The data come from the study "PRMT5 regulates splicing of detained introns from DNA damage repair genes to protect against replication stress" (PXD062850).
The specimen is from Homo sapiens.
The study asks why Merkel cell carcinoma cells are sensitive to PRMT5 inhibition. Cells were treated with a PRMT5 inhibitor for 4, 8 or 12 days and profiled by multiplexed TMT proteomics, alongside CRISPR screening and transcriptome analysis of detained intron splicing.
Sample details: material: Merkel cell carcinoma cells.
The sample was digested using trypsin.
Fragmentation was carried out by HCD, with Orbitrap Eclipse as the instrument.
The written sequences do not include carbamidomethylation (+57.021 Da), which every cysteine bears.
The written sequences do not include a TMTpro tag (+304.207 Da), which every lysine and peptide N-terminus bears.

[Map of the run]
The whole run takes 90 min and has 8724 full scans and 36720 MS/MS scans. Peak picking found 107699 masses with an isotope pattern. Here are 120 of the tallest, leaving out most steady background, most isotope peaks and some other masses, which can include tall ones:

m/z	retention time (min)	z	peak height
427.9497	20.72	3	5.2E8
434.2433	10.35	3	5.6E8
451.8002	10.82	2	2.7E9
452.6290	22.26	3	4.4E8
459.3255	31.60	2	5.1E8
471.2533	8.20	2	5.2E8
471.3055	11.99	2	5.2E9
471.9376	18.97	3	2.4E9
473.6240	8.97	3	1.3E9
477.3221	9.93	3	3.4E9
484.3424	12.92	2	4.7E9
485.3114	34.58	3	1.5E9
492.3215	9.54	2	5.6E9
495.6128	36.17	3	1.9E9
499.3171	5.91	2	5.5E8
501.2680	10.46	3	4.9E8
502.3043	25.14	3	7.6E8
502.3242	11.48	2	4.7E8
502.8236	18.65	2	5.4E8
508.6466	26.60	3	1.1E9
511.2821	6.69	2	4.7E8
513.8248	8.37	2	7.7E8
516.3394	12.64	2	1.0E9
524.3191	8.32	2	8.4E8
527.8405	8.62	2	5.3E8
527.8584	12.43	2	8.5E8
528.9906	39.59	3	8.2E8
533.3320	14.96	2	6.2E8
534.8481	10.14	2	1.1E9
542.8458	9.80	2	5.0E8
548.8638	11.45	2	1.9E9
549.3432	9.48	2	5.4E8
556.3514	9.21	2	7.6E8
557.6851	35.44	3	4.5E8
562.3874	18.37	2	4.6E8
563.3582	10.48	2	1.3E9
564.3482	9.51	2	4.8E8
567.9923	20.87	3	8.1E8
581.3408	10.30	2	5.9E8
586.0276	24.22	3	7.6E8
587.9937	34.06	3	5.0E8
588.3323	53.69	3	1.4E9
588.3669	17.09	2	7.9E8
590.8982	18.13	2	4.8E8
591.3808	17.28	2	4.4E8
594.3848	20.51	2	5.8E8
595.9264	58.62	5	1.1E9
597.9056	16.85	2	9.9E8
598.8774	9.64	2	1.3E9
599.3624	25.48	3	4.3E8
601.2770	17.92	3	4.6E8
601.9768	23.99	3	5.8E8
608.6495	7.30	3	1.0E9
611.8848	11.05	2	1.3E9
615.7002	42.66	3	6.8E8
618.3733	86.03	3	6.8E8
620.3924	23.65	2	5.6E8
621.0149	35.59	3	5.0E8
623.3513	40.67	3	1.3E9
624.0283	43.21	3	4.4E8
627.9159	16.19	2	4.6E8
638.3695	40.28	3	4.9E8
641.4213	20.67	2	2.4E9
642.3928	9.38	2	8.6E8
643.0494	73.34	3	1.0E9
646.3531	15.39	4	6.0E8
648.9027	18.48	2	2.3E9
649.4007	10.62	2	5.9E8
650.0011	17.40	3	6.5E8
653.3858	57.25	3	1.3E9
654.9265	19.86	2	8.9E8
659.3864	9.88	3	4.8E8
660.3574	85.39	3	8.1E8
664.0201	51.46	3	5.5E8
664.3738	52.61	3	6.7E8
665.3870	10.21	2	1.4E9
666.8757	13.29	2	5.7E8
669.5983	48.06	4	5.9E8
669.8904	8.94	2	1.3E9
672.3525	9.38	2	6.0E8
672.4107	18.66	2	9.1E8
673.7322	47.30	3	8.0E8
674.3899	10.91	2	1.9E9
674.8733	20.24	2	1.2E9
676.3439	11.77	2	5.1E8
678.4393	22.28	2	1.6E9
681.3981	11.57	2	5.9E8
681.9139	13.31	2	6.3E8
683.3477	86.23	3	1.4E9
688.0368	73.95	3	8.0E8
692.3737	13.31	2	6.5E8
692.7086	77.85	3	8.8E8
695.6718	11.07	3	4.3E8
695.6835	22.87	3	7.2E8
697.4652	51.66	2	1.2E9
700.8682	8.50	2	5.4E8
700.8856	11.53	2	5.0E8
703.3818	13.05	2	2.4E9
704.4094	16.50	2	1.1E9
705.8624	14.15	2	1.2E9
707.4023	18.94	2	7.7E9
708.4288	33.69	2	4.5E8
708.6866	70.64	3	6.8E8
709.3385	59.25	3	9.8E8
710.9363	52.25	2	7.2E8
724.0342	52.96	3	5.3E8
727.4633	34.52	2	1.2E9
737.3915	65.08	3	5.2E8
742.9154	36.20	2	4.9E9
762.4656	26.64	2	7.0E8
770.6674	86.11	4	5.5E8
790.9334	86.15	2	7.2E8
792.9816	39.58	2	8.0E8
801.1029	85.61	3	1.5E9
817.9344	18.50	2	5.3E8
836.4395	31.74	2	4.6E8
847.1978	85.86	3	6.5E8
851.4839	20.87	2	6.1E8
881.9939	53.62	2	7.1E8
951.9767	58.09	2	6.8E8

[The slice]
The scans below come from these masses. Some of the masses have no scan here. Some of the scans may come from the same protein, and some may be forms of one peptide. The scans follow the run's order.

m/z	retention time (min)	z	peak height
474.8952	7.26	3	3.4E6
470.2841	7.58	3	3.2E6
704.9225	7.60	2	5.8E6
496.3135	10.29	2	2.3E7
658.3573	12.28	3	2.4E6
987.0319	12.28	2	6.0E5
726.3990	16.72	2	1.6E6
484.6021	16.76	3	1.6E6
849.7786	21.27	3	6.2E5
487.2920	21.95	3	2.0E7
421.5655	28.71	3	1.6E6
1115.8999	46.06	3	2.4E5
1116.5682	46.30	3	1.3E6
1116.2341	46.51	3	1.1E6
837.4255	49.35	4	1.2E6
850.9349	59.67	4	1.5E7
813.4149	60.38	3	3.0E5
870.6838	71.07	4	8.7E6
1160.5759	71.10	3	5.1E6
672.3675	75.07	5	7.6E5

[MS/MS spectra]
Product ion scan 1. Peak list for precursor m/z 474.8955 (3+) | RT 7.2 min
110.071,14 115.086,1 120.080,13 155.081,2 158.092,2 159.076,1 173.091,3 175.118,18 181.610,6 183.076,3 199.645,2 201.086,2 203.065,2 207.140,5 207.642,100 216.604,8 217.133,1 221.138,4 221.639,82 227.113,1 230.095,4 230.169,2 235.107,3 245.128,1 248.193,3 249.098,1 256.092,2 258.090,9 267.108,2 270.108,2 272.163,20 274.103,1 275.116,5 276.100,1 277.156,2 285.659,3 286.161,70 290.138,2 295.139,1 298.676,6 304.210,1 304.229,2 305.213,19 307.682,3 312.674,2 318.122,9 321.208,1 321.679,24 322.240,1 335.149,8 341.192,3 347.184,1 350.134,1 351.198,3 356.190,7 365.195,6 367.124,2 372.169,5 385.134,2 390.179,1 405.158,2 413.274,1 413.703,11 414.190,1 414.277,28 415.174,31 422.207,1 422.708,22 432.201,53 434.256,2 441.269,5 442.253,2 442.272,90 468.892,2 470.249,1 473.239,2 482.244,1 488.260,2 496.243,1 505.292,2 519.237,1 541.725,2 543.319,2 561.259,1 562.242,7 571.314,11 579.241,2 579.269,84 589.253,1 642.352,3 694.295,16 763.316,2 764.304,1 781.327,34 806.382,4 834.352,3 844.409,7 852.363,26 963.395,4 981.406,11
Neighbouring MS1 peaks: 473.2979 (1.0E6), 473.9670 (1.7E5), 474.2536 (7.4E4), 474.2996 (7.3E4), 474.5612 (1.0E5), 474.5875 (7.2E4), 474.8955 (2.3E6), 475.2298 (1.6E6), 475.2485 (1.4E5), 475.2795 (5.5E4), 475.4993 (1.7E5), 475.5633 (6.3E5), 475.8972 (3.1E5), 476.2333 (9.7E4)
Ranked matches:
- HEASDFPCR (confidence 99%)
Explained peaks:
mz,ion
442.272,b(1)
579.269,y(4)
221.639,b(1)++
286.161,b(2)++
432.201,y(3)
781.327,y(6)
415.174,y(3)-NH3
414.277,a(1)
852.363,y(7)
321.679,b(3)++
422.708,b(5)++
305.213,intact tag
175.118,y(1)
694.295,y(5)
110.071,imm. H
120.080,imm. F
981.406,y(8)
413.703,b(5)-H2O++
571.314,b(2)
258.090,internal PC
318.122,y(2)-NH3
216.604,y(3)++
335.149,y(2)
562.242,y(4)-NH3
844.409,b(5)
356.190,b(4)-H2O++
365.195,b(4)++
963.395,y(8)-H2O
230.095,internal PC-CO
834.352,y(7)-H2O
173.091,internal EA-CO
642.352,b(3)
183.076,internal EA-H2O
763.316,y(6)-H2O
277.156,b(2)-H2O++
312.674,b(3)-H2O++
468.892,prec-H2O+++
256.092,internal ASD-H2O
543.319,a(2)
158.092,y(1)-NH3
201.086,internal EA
405.158,internal FPC
203.065,internal SD
290.138,y(4)++
764.304,y(6)-NH3
217.133,internal FP-CO
414.190,y(3)-H2O
350.134,internal SDF
245.128,internal FP
159.076,internal AS
561.259,y(4)-H2O
274.103,internal ASD
496.243,b(6)++

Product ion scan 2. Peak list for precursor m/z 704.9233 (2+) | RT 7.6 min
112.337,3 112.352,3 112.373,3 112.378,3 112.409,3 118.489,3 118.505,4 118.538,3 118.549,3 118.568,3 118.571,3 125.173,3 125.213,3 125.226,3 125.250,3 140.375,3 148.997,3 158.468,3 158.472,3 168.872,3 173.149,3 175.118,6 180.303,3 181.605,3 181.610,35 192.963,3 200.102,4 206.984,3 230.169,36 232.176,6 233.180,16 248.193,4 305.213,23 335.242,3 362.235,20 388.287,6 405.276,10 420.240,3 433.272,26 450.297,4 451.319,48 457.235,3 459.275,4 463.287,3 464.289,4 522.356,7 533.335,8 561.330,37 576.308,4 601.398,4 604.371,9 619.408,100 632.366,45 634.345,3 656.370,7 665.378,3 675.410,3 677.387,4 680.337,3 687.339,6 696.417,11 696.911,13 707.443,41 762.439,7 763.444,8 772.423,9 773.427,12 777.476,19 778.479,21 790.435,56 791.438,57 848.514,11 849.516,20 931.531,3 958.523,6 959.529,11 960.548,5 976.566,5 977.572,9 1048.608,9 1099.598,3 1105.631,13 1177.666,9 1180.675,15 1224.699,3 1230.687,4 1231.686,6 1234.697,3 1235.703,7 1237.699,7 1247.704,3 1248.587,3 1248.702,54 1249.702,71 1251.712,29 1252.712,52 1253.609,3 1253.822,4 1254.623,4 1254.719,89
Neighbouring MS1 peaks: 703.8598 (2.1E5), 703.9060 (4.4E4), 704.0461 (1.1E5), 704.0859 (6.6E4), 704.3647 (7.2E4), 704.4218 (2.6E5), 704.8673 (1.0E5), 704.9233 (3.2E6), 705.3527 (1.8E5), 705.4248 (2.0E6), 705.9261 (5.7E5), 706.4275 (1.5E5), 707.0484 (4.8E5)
Ranked matches:
- GAQAASPAK (confidence 99%)
Explained peaks:
mz,ion
619.408,y(3)
791.438,b(6) 13C
790.435,b(6)
451.319,y(1)
632.366,b(4)
561.330,b(3)
433.272,b(2)
305.213,intact tag
362.235,b(1)
777.476,y(5)
848.514,y(6)
405.276,a(2)
604.371,a(4)
772.423,b(6)-H2O
533.335,a(3)
522.356,y(2)
762.439,a(6)
958.523,b(8)
976.566,y(7)
601.398,y(3)-H2O

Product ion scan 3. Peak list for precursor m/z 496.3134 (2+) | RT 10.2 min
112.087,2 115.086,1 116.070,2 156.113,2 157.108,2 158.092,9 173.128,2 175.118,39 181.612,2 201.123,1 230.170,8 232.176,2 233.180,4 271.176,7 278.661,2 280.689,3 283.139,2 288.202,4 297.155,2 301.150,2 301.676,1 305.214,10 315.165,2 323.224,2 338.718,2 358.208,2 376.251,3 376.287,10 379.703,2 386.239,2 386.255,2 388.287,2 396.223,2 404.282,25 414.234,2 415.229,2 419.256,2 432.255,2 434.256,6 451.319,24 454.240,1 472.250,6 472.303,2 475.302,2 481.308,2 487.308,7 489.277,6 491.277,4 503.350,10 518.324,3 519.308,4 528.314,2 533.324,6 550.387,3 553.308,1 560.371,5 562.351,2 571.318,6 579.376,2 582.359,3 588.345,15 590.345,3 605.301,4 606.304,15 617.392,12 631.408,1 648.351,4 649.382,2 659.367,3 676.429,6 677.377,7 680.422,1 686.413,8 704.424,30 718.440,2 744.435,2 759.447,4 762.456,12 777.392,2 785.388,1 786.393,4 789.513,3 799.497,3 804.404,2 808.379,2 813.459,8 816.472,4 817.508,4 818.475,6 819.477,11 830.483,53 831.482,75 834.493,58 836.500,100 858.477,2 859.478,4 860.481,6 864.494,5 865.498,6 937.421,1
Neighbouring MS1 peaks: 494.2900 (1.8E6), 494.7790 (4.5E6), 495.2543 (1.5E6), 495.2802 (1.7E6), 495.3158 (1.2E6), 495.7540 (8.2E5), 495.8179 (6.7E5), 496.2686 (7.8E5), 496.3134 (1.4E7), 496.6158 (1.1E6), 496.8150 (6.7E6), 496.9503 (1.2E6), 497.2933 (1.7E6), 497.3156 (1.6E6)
Ranked matches:
- VVGGSLR (confidence 99%)
Explained peaks:
mz,ion
175.118,y(1)
704.424,b(5)
404.282,b(1)
588.345,y(6)
617.392,b(4)
305.214,intact tag
503.350,b(2)
376.287,a(1)
158.092,y(1)-NH3
686.413,b(5)-H2O
271.176,y(2)-NH3
487.308,prec-H2O++
571.318,y(6)-NH3
489.277,y(5)
676.429,a(5)
472.250,y(5)-NH3
560.371,b(3)
817.508,b(6)
288.202,y(2)
789.513,a(6)
799.497,b(6)-H2O
415.229,y(4)-NH3
358.208,y(3)-NH3
315.165,internal GGSL
432.255,y(4)
112.087,imm. R-NH3
301.150,internal VGGS
157.108,y(1)-H2O

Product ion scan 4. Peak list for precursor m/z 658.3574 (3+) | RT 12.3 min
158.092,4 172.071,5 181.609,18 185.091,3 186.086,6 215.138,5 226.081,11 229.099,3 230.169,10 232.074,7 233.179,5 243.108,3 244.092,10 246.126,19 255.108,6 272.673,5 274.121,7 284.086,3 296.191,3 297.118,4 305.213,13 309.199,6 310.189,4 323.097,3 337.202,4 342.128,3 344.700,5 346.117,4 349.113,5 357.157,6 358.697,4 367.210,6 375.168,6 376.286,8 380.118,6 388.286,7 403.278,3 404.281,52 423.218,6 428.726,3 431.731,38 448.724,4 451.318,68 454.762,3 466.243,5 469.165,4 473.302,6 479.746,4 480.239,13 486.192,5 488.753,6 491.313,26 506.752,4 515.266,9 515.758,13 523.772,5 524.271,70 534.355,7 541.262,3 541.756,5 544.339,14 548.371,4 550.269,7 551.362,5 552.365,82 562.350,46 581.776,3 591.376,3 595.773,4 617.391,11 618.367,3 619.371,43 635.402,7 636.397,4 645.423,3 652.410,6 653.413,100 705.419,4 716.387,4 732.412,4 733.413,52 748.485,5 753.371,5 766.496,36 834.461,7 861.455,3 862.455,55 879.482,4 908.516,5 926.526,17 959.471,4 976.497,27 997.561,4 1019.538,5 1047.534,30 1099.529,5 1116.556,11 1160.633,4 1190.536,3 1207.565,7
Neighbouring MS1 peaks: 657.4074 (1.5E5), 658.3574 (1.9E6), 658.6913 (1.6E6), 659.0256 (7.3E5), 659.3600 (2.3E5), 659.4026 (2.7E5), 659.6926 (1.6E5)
Ranked matches:
- VSAGNENACLTTK (confidence 99%)
Explained peaks:
mz,ion
653.413,y(3)
552.365,y(2)
451.318,y(1)
862.455,b(6)
404.281,b(1)
733.413,b(5)
562.350,b(3)
619.371,b(4)
766.496,y(4)
1047.534,b(8)
976.497,b(7)
491.313,b(2)
246.126,internal CL-CO
926.526,y(5)
544.339,b(3)-H2O
305.213,intact tag
226.081,internal NE-H2O
244.092,internal NE
376.286,a(1)
635.402,y(3)-H2O
534.355,a(3)
274.121,internal CL
1207.565,b(9)
834.461,a(6)
232.074,internal AC
473.302,b(2)-H2O
357.157,internal CLT-H2O
186.086,internal NA
375.168,internal CLT
172.071,internal GN
1019.538,a(8)
748.485,y(4)-H2O
908.516,y(5)-H2O
215.138,internal LT
716.387,b(5)-NH3
959.471,b(7)-NH3
705.419,a(5)
346.117,internal NAC
997.561,y(6)
158.092,internal NA-CO
591.376,a(4)
1190.536,b(9)-NH3
243.108,internal AGN
454.762,y(5)-H2O++

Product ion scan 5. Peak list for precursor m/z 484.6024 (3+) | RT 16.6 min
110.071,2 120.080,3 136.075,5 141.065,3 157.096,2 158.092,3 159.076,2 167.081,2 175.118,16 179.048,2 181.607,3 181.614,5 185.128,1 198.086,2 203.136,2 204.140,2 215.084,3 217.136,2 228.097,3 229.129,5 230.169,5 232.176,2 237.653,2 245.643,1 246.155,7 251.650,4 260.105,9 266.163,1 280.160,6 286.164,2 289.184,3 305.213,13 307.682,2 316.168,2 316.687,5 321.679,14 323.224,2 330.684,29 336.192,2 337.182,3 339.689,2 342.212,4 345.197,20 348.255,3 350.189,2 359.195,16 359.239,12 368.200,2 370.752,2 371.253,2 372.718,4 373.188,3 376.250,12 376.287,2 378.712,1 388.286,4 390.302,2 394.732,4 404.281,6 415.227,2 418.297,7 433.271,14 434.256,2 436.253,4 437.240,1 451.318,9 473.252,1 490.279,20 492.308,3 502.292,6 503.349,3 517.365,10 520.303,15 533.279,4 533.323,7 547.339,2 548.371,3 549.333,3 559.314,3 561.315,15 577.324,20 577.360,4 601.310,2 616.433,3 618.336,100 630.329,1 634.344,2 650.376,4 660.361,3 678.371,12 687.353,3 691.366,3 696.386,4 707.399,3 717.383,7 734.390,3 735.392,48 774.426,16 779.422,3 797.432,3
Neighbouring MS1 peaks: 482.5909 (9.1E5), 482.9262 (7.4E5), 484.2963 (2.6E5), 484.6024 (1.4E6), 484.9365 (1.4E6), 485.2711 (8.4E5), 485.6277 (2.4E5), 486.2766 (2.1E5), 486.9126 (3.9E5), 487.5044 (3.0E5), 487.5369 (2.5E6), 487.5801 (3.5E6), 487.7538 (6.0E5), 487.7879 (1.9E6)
Ranked matches:
- AGSGTGVGAMLAR (confidence 99%)
Explained peaks:
mz,ion
618.336,y(6)
735.392,b(6)
577.324,b(4)
490.279,y(4)
774.426,y(8)
175.118,y(1)
561.315,y(5)
520.303,b(3)
433.271,b(2)
305.213,intact tag
678.371,b(5)
376.250,b(1)
359.239,y(3)
260.105,internal GAM
717.383,b(6)-H2O
246.155,y(2)
502.292,b(3)-H2O
229.129,y(2)-NH3
342.212,y(3)-NH3
650.376,a(5)
141.065,internal GT-H2O
158.092,y(1)-NH3
348.255,a(1)
373.188,internal GAML
492.308,a(3)
549.333,a(4)
660.361,b(5)-H2O
707.399,a(6)
559.314,b(4)-H2O
316.168,internal AML
157.096,internal GV
159.076,internal GT
601.310,y(6)-NH3
185.128,internal LA
473.252,y(4)-NH3
245.643,y(4)++

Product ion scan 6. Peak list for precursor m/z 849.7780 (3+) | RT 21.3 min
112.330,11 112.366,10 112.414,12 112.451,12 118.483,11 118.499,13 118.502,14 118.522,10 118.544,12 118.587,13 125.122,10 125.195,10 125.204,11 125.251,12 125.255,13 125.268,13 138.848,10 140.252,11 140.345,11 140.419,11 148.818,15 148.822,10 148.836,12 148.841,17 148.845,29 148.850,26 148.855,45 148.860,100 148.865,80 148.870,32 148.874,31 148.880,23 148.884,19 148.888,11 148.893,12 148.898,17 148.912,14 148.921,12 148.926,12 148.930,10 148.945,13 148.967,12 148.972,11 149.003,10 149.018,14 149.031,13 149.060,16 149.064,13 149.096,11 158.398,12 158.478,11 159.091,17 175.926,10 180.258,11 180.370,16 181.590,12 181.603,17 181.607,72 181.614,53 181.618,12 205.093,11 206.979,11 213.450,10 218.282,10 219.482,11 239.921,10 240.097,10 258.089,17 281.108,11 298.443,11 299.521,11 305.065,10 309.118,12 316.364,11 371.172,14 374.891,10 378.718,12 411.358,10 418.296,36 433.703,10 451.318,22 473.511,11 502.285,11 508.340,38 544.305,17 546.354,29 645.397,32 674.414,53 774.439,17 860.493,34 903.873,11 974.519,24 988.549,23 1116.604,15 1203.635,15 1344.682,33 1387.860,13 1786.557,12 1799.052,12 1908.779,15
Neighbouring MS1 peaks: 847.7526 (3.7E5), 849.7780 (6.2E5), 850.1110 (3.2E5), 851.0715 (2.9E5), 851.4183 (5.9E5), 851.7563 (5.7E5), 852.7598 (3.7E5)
Ranked matches:
- IQQWQQSPCIAEEHGK (confidence 99%)
Explained peaks:
mz,ion
674.414,b(3)
508.340,y(2)
418.296,b(1)
860.493,b(4)
1344.682,y(9)
645.397,y(3)
546.354,b(2)
974.519,y(6)
988.549,b(5)
451.318,y(1)
774.439,y(4)
159.091,imm. W
544.305,y(7)++
1203.635,b(7)
1116.604,b(6)
371.172,internal PCI
378.718,y(4)-H2O++

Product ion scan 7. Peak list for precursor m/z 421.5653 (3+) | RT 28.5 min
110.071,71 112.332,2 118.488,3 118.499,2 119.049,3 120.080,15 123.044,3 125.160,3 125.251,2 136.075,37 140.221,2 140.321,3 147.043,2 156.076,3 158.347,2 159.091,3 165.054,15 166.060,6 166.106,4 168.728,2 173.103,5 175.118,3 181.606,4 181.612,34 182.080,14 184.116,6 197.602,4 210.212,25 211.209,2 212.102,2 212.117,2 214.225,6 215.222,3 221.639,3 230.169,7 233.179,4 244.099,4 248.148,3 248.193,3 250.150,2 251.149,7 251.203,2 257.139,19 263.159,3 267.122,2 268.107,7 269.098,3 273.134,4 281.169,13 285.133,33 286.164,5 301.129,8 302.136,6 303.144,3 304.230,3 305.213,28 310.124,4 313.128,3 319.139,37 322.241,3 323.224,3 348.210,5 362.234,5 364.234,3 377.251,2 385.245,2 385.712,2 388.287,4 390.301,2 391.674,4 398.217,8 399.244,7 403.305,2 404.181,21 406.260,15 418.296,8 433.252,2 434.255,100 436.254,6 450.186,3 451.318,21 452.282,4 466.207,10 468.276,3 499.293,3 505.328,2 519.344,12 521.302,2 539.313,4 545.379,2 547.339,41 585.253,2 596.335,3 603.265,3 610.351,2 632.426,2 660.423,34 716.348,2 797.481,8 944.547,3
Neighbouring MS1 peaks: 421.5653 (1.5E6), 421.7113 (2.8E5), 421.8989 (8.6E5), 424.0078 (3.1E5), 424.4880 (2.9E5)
Ranked matches:
- EILHFHY (confidence 99%)
Explained peaks:
mz,ion
434.255,b(1)
110.071,imm. H
547.339,b(2)
319.139,y(2)
136.075,imm. Y
660.423,b(3)
285.133,internal HF
305.213,intact tag
257.139,internal HF-CO
120.080,imm. F
406.260,a(1)
182.080,y(1)
519.344,a(2)
466.207,y(3)
797.481,b(4)
398.217,internal LHF
301.129,y(2)-H2O
251.149,internal LH
399.244,b(4)++
302.136,y(4)++
603.265,y(4)
364.234,internal ILH
944.547,b(5)
716.348,y(5)
632.426,a(3)
585.253,y(4)-H2O

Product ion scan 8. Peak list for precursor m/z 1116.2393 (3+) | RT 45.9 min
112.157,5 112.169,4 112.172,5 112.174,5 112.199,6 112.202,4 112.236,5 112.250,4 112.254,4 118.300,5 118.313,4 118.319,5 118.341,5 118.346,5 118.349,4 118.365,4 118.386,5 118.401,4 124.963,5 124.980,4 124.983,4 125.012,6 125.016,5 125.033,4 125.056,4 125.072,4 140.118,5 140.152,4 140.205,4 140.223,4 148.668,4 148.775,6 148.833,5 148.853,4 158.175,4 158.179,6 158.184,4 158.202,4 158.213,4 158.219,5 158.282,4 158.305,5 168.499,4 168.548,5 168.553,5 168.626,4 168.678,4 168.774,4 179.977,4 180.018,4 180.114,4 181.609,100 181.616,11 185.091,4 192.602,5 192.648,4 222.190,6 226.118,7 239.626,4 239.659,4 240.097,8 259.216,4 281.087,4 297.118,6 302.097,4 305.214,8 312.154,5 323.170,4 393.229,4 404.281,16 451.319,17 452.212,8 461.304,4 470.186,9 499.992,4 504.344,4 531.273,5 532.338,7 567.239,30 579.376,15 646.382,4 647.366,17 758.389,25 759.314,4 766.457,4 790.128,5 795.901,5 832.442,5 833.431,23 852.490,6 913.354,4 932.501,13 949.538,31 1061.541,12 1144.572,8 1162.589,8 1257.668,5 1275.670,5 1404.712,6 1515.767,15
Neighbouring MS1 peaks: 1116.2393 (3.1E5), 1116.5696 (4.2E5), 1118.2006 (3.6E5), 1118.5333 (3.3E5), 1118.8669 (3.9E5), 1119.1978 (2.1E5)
Ranked matches:
- VGAN[+0.9840]GEVETLEQGELPPQEDPSWQK (confidence 90%)
Explained peaks:
mz,ion
949.538,y(5)
567.239,internal PPQED
758.389,y(10)++
833.431,b(6)
451.319,y(1)
647.366,b(4)
404.281,b(1)
579.376,y(2)
1515.767,y(10)
932.501,b(7)
1061.541,b(8)
470.186,internal PQED
305.214,intact tag
452.212,internal PPQE
1144.572,b(9)-H2O
1162.589,b(9)
532.338,b(3)
1404.712,b(11)
852.490,y(4)
1275.670,b(10)
1257.668,b(10)-H2O
461.304,b(2)
323.170,internal PPQ
302.097,internal N[+0.9840]GE
504.344,a(3)

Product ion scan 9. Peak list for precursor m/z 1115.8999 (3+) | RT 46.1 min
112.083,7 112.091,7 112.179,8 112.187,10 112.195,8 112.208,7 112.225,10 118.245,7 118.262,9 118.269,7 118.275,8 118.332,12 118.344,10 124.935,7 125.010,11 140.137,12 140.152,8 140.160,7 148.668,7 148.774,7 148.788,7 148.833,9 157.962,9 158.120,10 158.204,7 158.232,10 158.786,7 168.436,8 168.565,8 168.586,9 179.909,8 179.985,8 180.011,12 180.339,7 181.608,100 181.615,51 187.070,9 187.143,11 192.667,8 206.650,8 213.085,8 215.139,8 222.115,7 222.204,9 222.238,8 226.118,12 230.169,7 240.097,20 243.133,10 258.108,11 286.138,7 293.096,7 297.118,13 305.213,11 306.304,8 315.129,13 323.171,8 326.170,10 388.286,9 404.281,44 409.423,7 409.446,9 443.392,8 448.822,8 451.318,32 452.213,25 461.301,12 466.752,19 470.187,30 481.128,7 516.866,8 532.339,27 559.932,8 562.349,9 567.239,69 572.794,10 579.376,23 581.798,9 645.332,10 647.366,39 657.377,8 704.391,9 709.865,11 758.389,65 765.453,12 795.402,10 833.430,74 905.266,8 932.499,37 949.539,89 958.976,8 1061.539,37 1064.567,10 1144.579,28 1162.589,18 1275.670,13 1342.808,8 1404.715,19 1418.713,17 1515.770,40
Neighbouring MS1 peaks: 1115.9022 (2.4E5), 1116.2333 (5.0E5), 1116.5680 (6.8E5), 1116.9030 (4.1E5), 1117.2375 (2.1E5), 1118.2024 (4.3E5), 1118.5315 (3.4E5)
Compared with scan 8, this peptide measures about 1.02 Da lighter. Recurring here: scan 8's b(1), b(2), b(3), y(1), y(2), y(5), y(10) and y(10)++.
Ranked matches:
- VGANGEVETLEQGELPPQEDPSWQK (confidence 90%)
Explained peaks:
mz,ion
949.539,y(5)
567.239,internal PPQED
758.389,y(10)++
404.281,b(1)
1515.770,y(10)
451.318,y(1)
470.187,internal PQED
1144.579,b(9)-NH3
532.339,b(3)
452.213,internal PPQE
579.376,y(2)
1418.713,y(9)
297.118,internal EQG-H2O
315.129,internal EQG
765.453,y(3)
461.301,b(2)
709.865,y(9)++
305.213,intact tag
1064.567,y(6)
562.349,y(2)-NH3
323.171,internal PPQ
286.138,internal GEV

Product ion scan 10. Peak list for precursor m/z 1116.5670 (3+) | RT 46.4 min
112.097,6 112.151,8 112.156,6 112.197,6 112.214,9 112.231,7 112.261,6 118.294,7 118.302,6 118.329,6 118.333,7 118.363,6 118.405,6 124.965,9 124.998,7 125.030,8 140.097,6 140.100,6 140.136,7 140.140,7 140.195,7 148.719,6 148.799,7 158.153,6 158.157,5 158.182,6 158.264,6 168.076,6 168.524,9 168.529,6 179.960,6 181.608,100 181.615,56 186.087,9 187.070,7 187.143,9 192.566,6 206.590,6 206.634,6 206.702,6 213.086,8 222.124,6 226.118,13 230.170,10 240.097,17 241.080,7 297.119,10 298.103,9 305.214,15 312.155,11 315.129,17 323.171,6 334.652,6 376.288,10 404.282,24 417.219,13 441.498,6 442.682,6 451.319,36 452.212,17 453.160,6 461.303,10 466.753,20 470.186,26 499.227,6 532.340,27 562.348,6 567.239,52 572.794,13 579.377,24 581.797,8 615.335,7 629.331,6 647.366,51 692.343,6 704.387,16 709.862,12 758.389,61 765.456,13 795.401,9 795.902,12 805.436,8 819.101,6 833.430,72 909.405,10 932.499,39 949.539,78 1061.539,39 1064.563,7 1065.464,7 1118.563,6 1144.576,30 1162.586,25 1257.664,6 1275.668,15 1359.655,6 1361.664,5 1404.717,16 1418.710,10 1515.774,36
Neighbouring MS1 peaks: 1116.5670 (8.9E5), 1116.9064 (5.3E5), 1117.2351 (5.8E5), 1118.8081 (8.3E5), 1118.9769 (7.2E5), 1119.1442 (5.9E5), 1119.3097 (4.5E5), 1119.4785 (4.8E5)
Ranked matches:
- VGAN[+0.9840]GEVETLEQGELPPQEDPSWQK selected as M+1 (confidence 90%)
Explained peaks:
mz,ion
949.539,y(5)
833.430,b(6)
758.389,y(10)++
567.239,internal PPQED
647.366,b(4)
1061.539,b(8)
932.499,b(7)
451.319,y(1)
1515.774,y(10)
1144.576,b(9)-H2O
532.340,b(3)
470.186,internal PQED
1162.586,b(9)
579.377,y(2)
404.282,b(1)
315.129,internal EQG
452.212,internal PPQE
1404.717,b(11)
704.387,b(5)
305.214,intact tag
1275.668,b(10)
226.118,internal PQ
765.456,y(3)
709.862,y(9)++
376.288,a(1)
1418.710,y(9)
461.303,b(2)
297.119,internal EQG-H2O
186.087,internal QG
805.436,a(6)
213.086,internal DP
1064.563,y(6)
187.070,internal AN[+0.9840]
562.348,y(2)-NH3
1257.664,b(10)-H2O
323.171,internal PPQ
499.227,internal PSWQ

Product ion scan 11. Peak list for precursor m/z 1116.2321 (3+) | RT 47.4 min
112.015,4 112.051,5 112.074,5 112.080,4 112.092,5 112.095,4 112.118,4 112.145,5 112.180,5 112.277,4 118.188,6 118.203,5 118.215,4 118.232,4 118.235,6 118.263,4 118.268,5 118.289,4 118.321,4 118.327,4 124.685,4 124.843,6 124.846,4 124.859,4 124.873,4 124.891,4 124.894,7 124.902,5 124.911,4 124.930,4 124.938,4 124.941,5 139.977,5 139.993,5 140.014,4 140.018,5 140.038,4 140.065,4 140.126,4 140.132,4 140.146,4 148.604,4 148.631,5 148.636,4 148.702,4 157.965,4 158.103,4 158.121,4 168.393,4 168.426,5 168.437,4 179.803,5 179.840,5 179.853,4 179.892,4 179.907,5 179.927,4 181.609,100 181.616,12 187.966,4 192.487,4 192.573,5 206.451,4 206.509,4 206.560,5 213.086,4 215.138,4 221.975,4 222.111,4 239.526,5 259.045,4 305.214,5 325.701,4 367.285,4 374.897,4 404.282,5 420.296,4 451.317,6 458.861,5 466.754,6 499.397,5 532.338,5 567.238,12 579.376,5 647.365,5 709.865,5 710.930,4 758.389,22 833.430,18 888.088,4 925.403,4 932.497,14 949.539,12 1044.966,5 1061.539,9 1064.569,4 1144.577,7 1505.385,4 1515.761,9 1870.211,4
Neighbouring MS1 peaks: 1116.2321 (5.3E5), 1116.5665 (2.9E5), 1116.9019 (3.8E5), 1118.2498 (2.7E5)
Same precursor as scan 8, but 2 min later. Shared peaks include scan 8's b(6), b(7), b(8), y(1), y(2), y(5), y(10) and y(10)++.
Ranked matches:
- VGAN[+0.9840]GEVETLEQGELPPQEDPSWQK (confidence 99%)
Explained peaks:
mz,ion
758.389,y(10)++
833.430,b(6)
932.497,b(7)
567.238,internal PPQED
949.539,y(5)
1515.761,y(10)
1061.539,b(8)
1144.577,b(9)-H2O
451.317,y(1)
579.376,y(2)
305.214,intact tag
709.865,y(9)++
647.365,b(4)
532.338,b(3)
404.282,b(1)
1064.569,y(6)

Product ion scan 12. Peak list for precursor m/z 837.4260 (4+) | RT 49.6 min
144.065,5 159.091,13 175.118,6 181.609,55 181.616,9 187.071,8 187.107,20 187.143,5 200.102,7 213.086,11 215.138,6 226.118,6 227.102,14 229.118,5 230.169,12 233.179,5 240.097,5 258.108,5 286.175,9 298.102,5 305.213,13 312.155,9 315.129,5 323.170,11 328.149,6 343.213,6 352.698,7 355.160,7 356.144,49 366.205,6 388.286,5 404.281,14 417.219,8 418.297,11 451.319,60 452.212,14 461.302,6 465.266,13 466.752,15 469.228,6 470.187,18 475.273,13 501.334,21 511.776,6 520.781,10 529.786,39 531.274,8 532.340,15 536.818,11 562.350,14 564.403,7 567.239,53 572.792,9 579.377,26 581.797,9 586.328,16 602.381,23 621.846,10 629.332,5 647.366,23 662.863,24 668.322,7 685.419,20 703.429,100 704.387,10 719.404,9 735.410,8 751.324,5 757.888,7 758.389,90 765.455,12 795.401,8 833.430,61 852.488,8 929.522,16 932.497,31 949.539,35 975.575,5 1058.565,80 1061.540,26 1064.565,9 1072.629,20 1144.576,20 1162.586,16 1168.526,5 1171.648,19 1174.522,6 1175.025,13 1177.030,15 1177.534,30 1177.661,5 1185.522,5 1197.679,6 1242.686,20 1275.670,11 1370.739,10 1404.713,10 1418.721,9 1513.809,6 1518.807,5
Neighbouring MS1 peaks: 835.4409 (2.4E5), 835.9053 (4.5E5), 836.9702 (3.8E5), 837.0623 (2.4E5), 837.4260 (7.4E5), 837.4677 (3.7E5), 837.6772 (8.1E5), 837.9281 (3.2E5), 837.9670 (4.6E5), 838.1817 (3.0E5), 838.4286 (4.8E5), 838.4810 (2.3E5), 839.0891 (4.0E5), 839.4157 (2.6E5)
Same neutral mass as scan 11, in a different charge state, but 2 min later. Shared peaks include that scan's b(6), b(7), b(8), y(1), y(2), y(5), y(6) and y(10)++.
Ranked matches:
- VGAN[+0.9840]GEVETLEQGELPPQEDPSWQK (confidence 99%)
Explained peaks:
mz,ion
758.389,y(10)++
833.430,b(6)
451.319,y(1)
567.239,internal PPQED
949.539,y(5)
932.497,b(7)
1061.540,b(8)
579.377,y(2)
647.366,b(4)
1144.576,b(9)-H2O
470.187,internal PQED
1162.586,b(9)
532.340,b(3)
562.350,y(2)-NH3
452.212,internal PPQE
404.281,b(1)
305.213,intact tag
159.091,imm. W
475.273,y(5)++
765.455,y(3)
1275.670,b(10)
323.170,internal PPQ
704.387,b(5)
1404.713,b(11)
1418.721,y(9)
1064.565,y(6)
852.488,y(4)
355.160,internal PQE
461.302,b(2)
315.129,internal EQG

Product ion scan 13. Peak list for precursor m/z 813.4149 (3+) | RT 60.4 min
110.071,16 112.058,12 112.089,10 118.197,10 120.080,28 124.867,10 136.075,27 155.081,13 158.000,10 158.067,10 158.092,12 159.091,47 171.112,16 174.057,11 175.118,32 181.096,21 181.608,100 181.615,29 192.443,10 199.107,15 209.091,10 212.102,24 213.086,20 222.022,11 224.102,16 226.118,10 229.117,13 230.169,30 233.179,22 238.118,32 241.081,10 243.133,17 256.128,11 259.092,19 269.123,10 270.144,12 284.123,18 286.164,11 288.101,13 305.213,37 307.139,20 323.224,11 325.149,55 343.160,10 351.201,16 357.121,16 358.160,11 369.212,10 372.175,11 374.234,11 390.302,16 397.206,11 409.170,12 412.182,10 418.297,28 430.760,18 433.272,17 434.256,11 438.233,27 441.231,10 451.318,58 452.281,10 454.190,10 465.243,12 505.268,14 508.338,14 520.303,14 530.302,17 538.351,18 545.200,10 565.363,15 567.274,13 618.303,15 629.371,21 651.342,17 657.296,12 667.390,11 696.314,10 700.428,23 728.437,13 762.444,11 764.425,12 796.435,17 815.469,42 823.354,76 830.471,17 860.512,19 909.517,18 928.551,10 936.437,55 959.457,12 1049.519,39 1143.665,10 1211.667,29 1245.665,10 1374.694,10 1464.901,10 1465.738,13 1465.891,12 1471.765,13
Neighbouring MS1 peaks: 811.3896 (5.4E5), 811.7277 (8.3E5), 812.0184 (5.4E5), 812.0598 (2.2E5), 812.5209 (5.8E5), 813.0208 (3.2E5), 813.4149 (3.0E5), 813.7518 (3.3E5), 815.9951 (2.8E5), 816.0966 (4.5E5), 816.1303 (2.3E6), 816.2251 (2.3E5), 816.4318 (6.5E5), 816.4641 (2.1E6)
Ranked matches: no reliable match

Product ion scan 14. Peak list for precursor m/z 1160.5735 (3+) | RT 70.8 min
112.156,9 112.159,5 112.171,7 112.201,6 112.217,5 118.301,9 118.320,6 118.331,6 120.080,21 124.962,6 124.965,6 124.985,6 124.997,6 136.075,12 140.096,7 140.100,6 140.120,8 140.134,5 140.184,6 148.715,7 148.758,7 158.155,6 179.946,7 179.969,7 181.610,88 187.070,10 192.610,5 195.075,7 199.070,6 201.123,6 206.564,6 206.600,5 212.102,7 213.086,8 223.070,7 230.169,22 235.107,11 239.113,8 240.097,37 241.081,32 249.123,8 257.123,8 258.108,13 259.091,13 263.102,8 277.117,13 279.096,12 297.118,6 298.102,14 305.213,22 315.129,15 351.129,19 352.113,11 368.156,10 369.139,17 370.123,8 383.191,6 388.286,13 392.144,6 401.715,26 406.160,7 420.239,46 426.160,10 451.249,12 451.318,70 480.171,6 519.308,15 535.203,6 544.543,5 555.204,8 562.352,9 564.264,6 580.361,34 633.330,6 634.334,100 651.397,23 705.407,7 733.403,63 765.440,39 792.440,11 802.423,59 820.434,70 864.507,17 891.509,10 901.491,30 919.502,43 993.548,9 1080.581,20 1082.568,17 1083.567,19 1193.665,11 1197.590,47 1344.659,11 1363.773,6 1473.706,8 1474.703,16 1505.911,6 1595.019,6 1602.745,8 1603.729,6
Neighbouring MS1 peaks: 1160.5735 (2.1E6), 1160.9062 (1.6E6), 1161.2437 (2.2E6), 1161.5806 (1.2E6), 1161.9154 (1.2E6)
Ranked matches:
- DVDVSVYDFEEEQQEGLLSEVNAEK (confidence 99%)
Explained peaks:
mz,ion
634.334,b(3)
820.434,b(5)
451.318,y(1)
733.403,b(4)
802.423,b(5)-H2O
1197.590,b(8)
420.239,b(1)
919.502,b(6)
765.440,y(4)
240.097,internal EQ-H2O
580.361,y(2)
241.081,internal EE-H2O
901.491,b(6)-H2O
651.397,y(3)
305.213,intact tag
120.080,imm. F
1080.581,y(7)
1083.567,b(7) 13C
864.507,y(5)
1082.568,b(7)
315.129,internal QEG
519.308,b(2)
258.108,internal EQ
277.117,internal FE
259.091,internal EE
279.096,internal YD
136.075,imm. Y
235.107,internal DF-CO
1193.665,y(8)
792.440,a(5)
1344.659,b(9)
891.509,a(6)
187.070,internal EG
562.352,y(2)-H2O
993.548,y(6)
555.204,internal YDFE
257.123,internal QQ
249.123,internal FE-CO
263.102,internal DF
1473.706,b(10)
1602.745,b(11)
705.407,a(4)
406.160,internal FEE
535.203,internal FEEE
297.118,internal QEG-H2O
1363.773,y(10)
392.144,internal DFE
201.123,internal LS

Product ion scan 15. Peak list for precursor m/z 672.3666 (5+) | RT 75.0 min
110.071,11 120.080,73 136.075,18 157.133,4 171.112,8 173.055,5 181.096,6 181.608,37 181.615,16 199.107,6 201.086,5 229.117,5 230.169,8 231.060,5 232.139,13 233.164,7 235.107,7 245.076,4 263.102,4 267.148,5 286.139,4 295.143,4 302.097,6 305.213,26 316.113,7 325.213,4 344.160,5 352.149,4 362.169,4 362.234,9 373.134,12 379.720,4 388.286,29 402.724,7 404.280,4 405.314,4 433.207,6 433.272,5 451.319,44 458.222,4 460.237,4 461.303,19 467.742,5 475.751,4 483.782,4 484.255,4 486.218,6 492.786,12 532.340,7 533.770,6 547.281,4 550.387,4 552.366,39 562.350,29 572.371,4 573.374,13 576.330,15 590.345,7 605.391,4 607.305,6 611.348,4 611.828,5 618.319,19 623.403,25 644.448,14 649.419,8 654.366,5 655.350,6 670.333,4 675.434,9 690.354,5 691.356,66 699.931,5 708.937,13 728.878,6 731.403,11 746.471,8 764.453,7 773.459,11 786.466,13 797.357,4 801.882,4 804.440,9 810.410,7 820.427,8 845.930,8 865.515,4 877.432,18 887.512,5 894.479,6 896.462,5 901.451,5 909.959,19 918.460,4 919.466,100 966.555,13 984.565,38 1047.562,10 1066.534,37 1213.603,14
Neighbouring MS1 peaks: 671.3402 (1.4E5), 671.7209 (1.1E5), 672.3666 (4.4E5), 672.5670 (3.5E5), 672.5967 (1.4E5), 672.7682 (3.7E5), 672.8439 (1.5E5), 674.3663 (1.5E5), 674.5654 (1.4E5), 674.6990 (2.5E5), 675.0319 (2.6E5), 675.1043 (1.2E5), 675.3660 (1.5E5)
Ranked matches:
- GVDDLDFFIGDEAIEKPTYATK selected as M+1 (confidence 99%)
Explained peaks:
mz,ion
919.466,b(6)
120.080,imm. F
691.356,b(4)
451.319,y(1)
552.366,y(2)
984.565,y(6)
1066.534,b(7)
562.350,internal EK
305.213,intact tag
623.403,y(3)
461.303,b(2)
136.075,imm. Y
576.330,b(3)
1213.603,b(8)
708.937,y(7)++
786.466,y(4)
966.555,y(6)-H2O
492.786,y(6)++
373.134,internal GDEA
773.459,y(8)++
804.440,b(5)
675.434,internal IEK
362.234,b(1)
171.112,internal IG
746.471,internal AIEK
316.113,internal DEA
764.453,y(8)-H2O++
235.107,internal YA
199.107,internal PT
433.207,internal FIGD
302.097,internal GDE
181.096,internal PT-H2O
267.148,internal FF-CO
699.931,y(7)-H2O++
201.086,internal EA
173.055,internal GD
229.117,internal DL
887.512,y(5)
901.451,b(6)-H2O
231.060,internal DD
344.160,internal PTY-H2O
245.076,internal DE
286.139,internal IGD
605.391,y(3)-H2O
483.782,y(6)-H2O++
865.515,y(10)++
295.143,internal FF
263.102,internal DF
362.169,internal PTY

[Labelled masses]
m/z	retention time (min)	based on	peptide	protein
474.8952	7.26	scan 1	HEASDFPCR	PTPN1
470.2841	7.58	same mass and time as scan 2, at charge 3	GAQAASPAK	PTPN1
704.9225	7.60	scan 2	GAQAASPAK	PTPN1
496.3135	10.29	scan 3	VVGGSLR	PTPN1
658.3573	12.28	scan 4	VSAGNENACLTTK	TUT7
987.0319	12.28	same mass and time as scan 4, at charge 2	VSAGNENACLTTK	TUT7
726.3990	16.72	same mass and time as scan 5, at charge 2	AGSGTGVGAMLAR	CXXC1
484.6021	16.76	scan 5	AGSGTGVGAMLAR	CXXC1
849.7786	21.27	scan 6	IQQWQQSPCIAEEHGK	CXXC1
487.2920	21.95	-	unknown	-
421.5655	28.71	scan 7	EILHFHY	PTPN1
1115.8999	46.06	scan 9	VGANGEVETLEQGELPPQEDPSWQK	CTCF
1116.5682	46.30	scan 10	VGAN[+0.9840]GEVETLEQGELPPQEDPSWQK selected as M+1	CTCF
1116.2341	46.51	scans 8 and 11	VGAN[+0.9840]GEVETLEQGELPPQEDPSWQK	CTCF
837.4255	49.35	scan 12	VGAN[+0.9840]GEVETLEQGELPPQEDPSWQK	CTCF
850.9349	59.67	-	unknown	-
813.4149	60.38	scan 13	unknown	-
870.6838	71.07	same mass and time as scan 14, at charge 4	DVDVSVYDFEEEQQEGLLSEVNAEK	CTCF
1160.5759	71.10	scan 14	DVDVSVYDFEEEQQEGLLSEVNAEK	CTCF
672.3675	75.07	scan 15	GVDDLDFFIGDEAIEKPTYATK selected as M+1	ACTR3

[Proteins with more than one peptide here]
- Scans 1, 2, 3 and 7: 4 peptides of Tyrosine-protein phosphatase non-receptor type 1 (PTPN1, P18031). These scans cover residues 25-33, 170-176 and 374-389 of its 435 residues.
- Scans 5 and 6: 2 peptides of CXXC-type zinc finger protein 1 (CXXC1, Q9P0U4). These scans cover residues 122-134 and 412-427 of its 656 residues.
- Scans 8, 9, 10, 11, 12 and 14: 2 peptides of Transcriptional repressor CTCF (CTCF, P49711). These scans cover residues 169-193 and 220-244 of its 727 residues.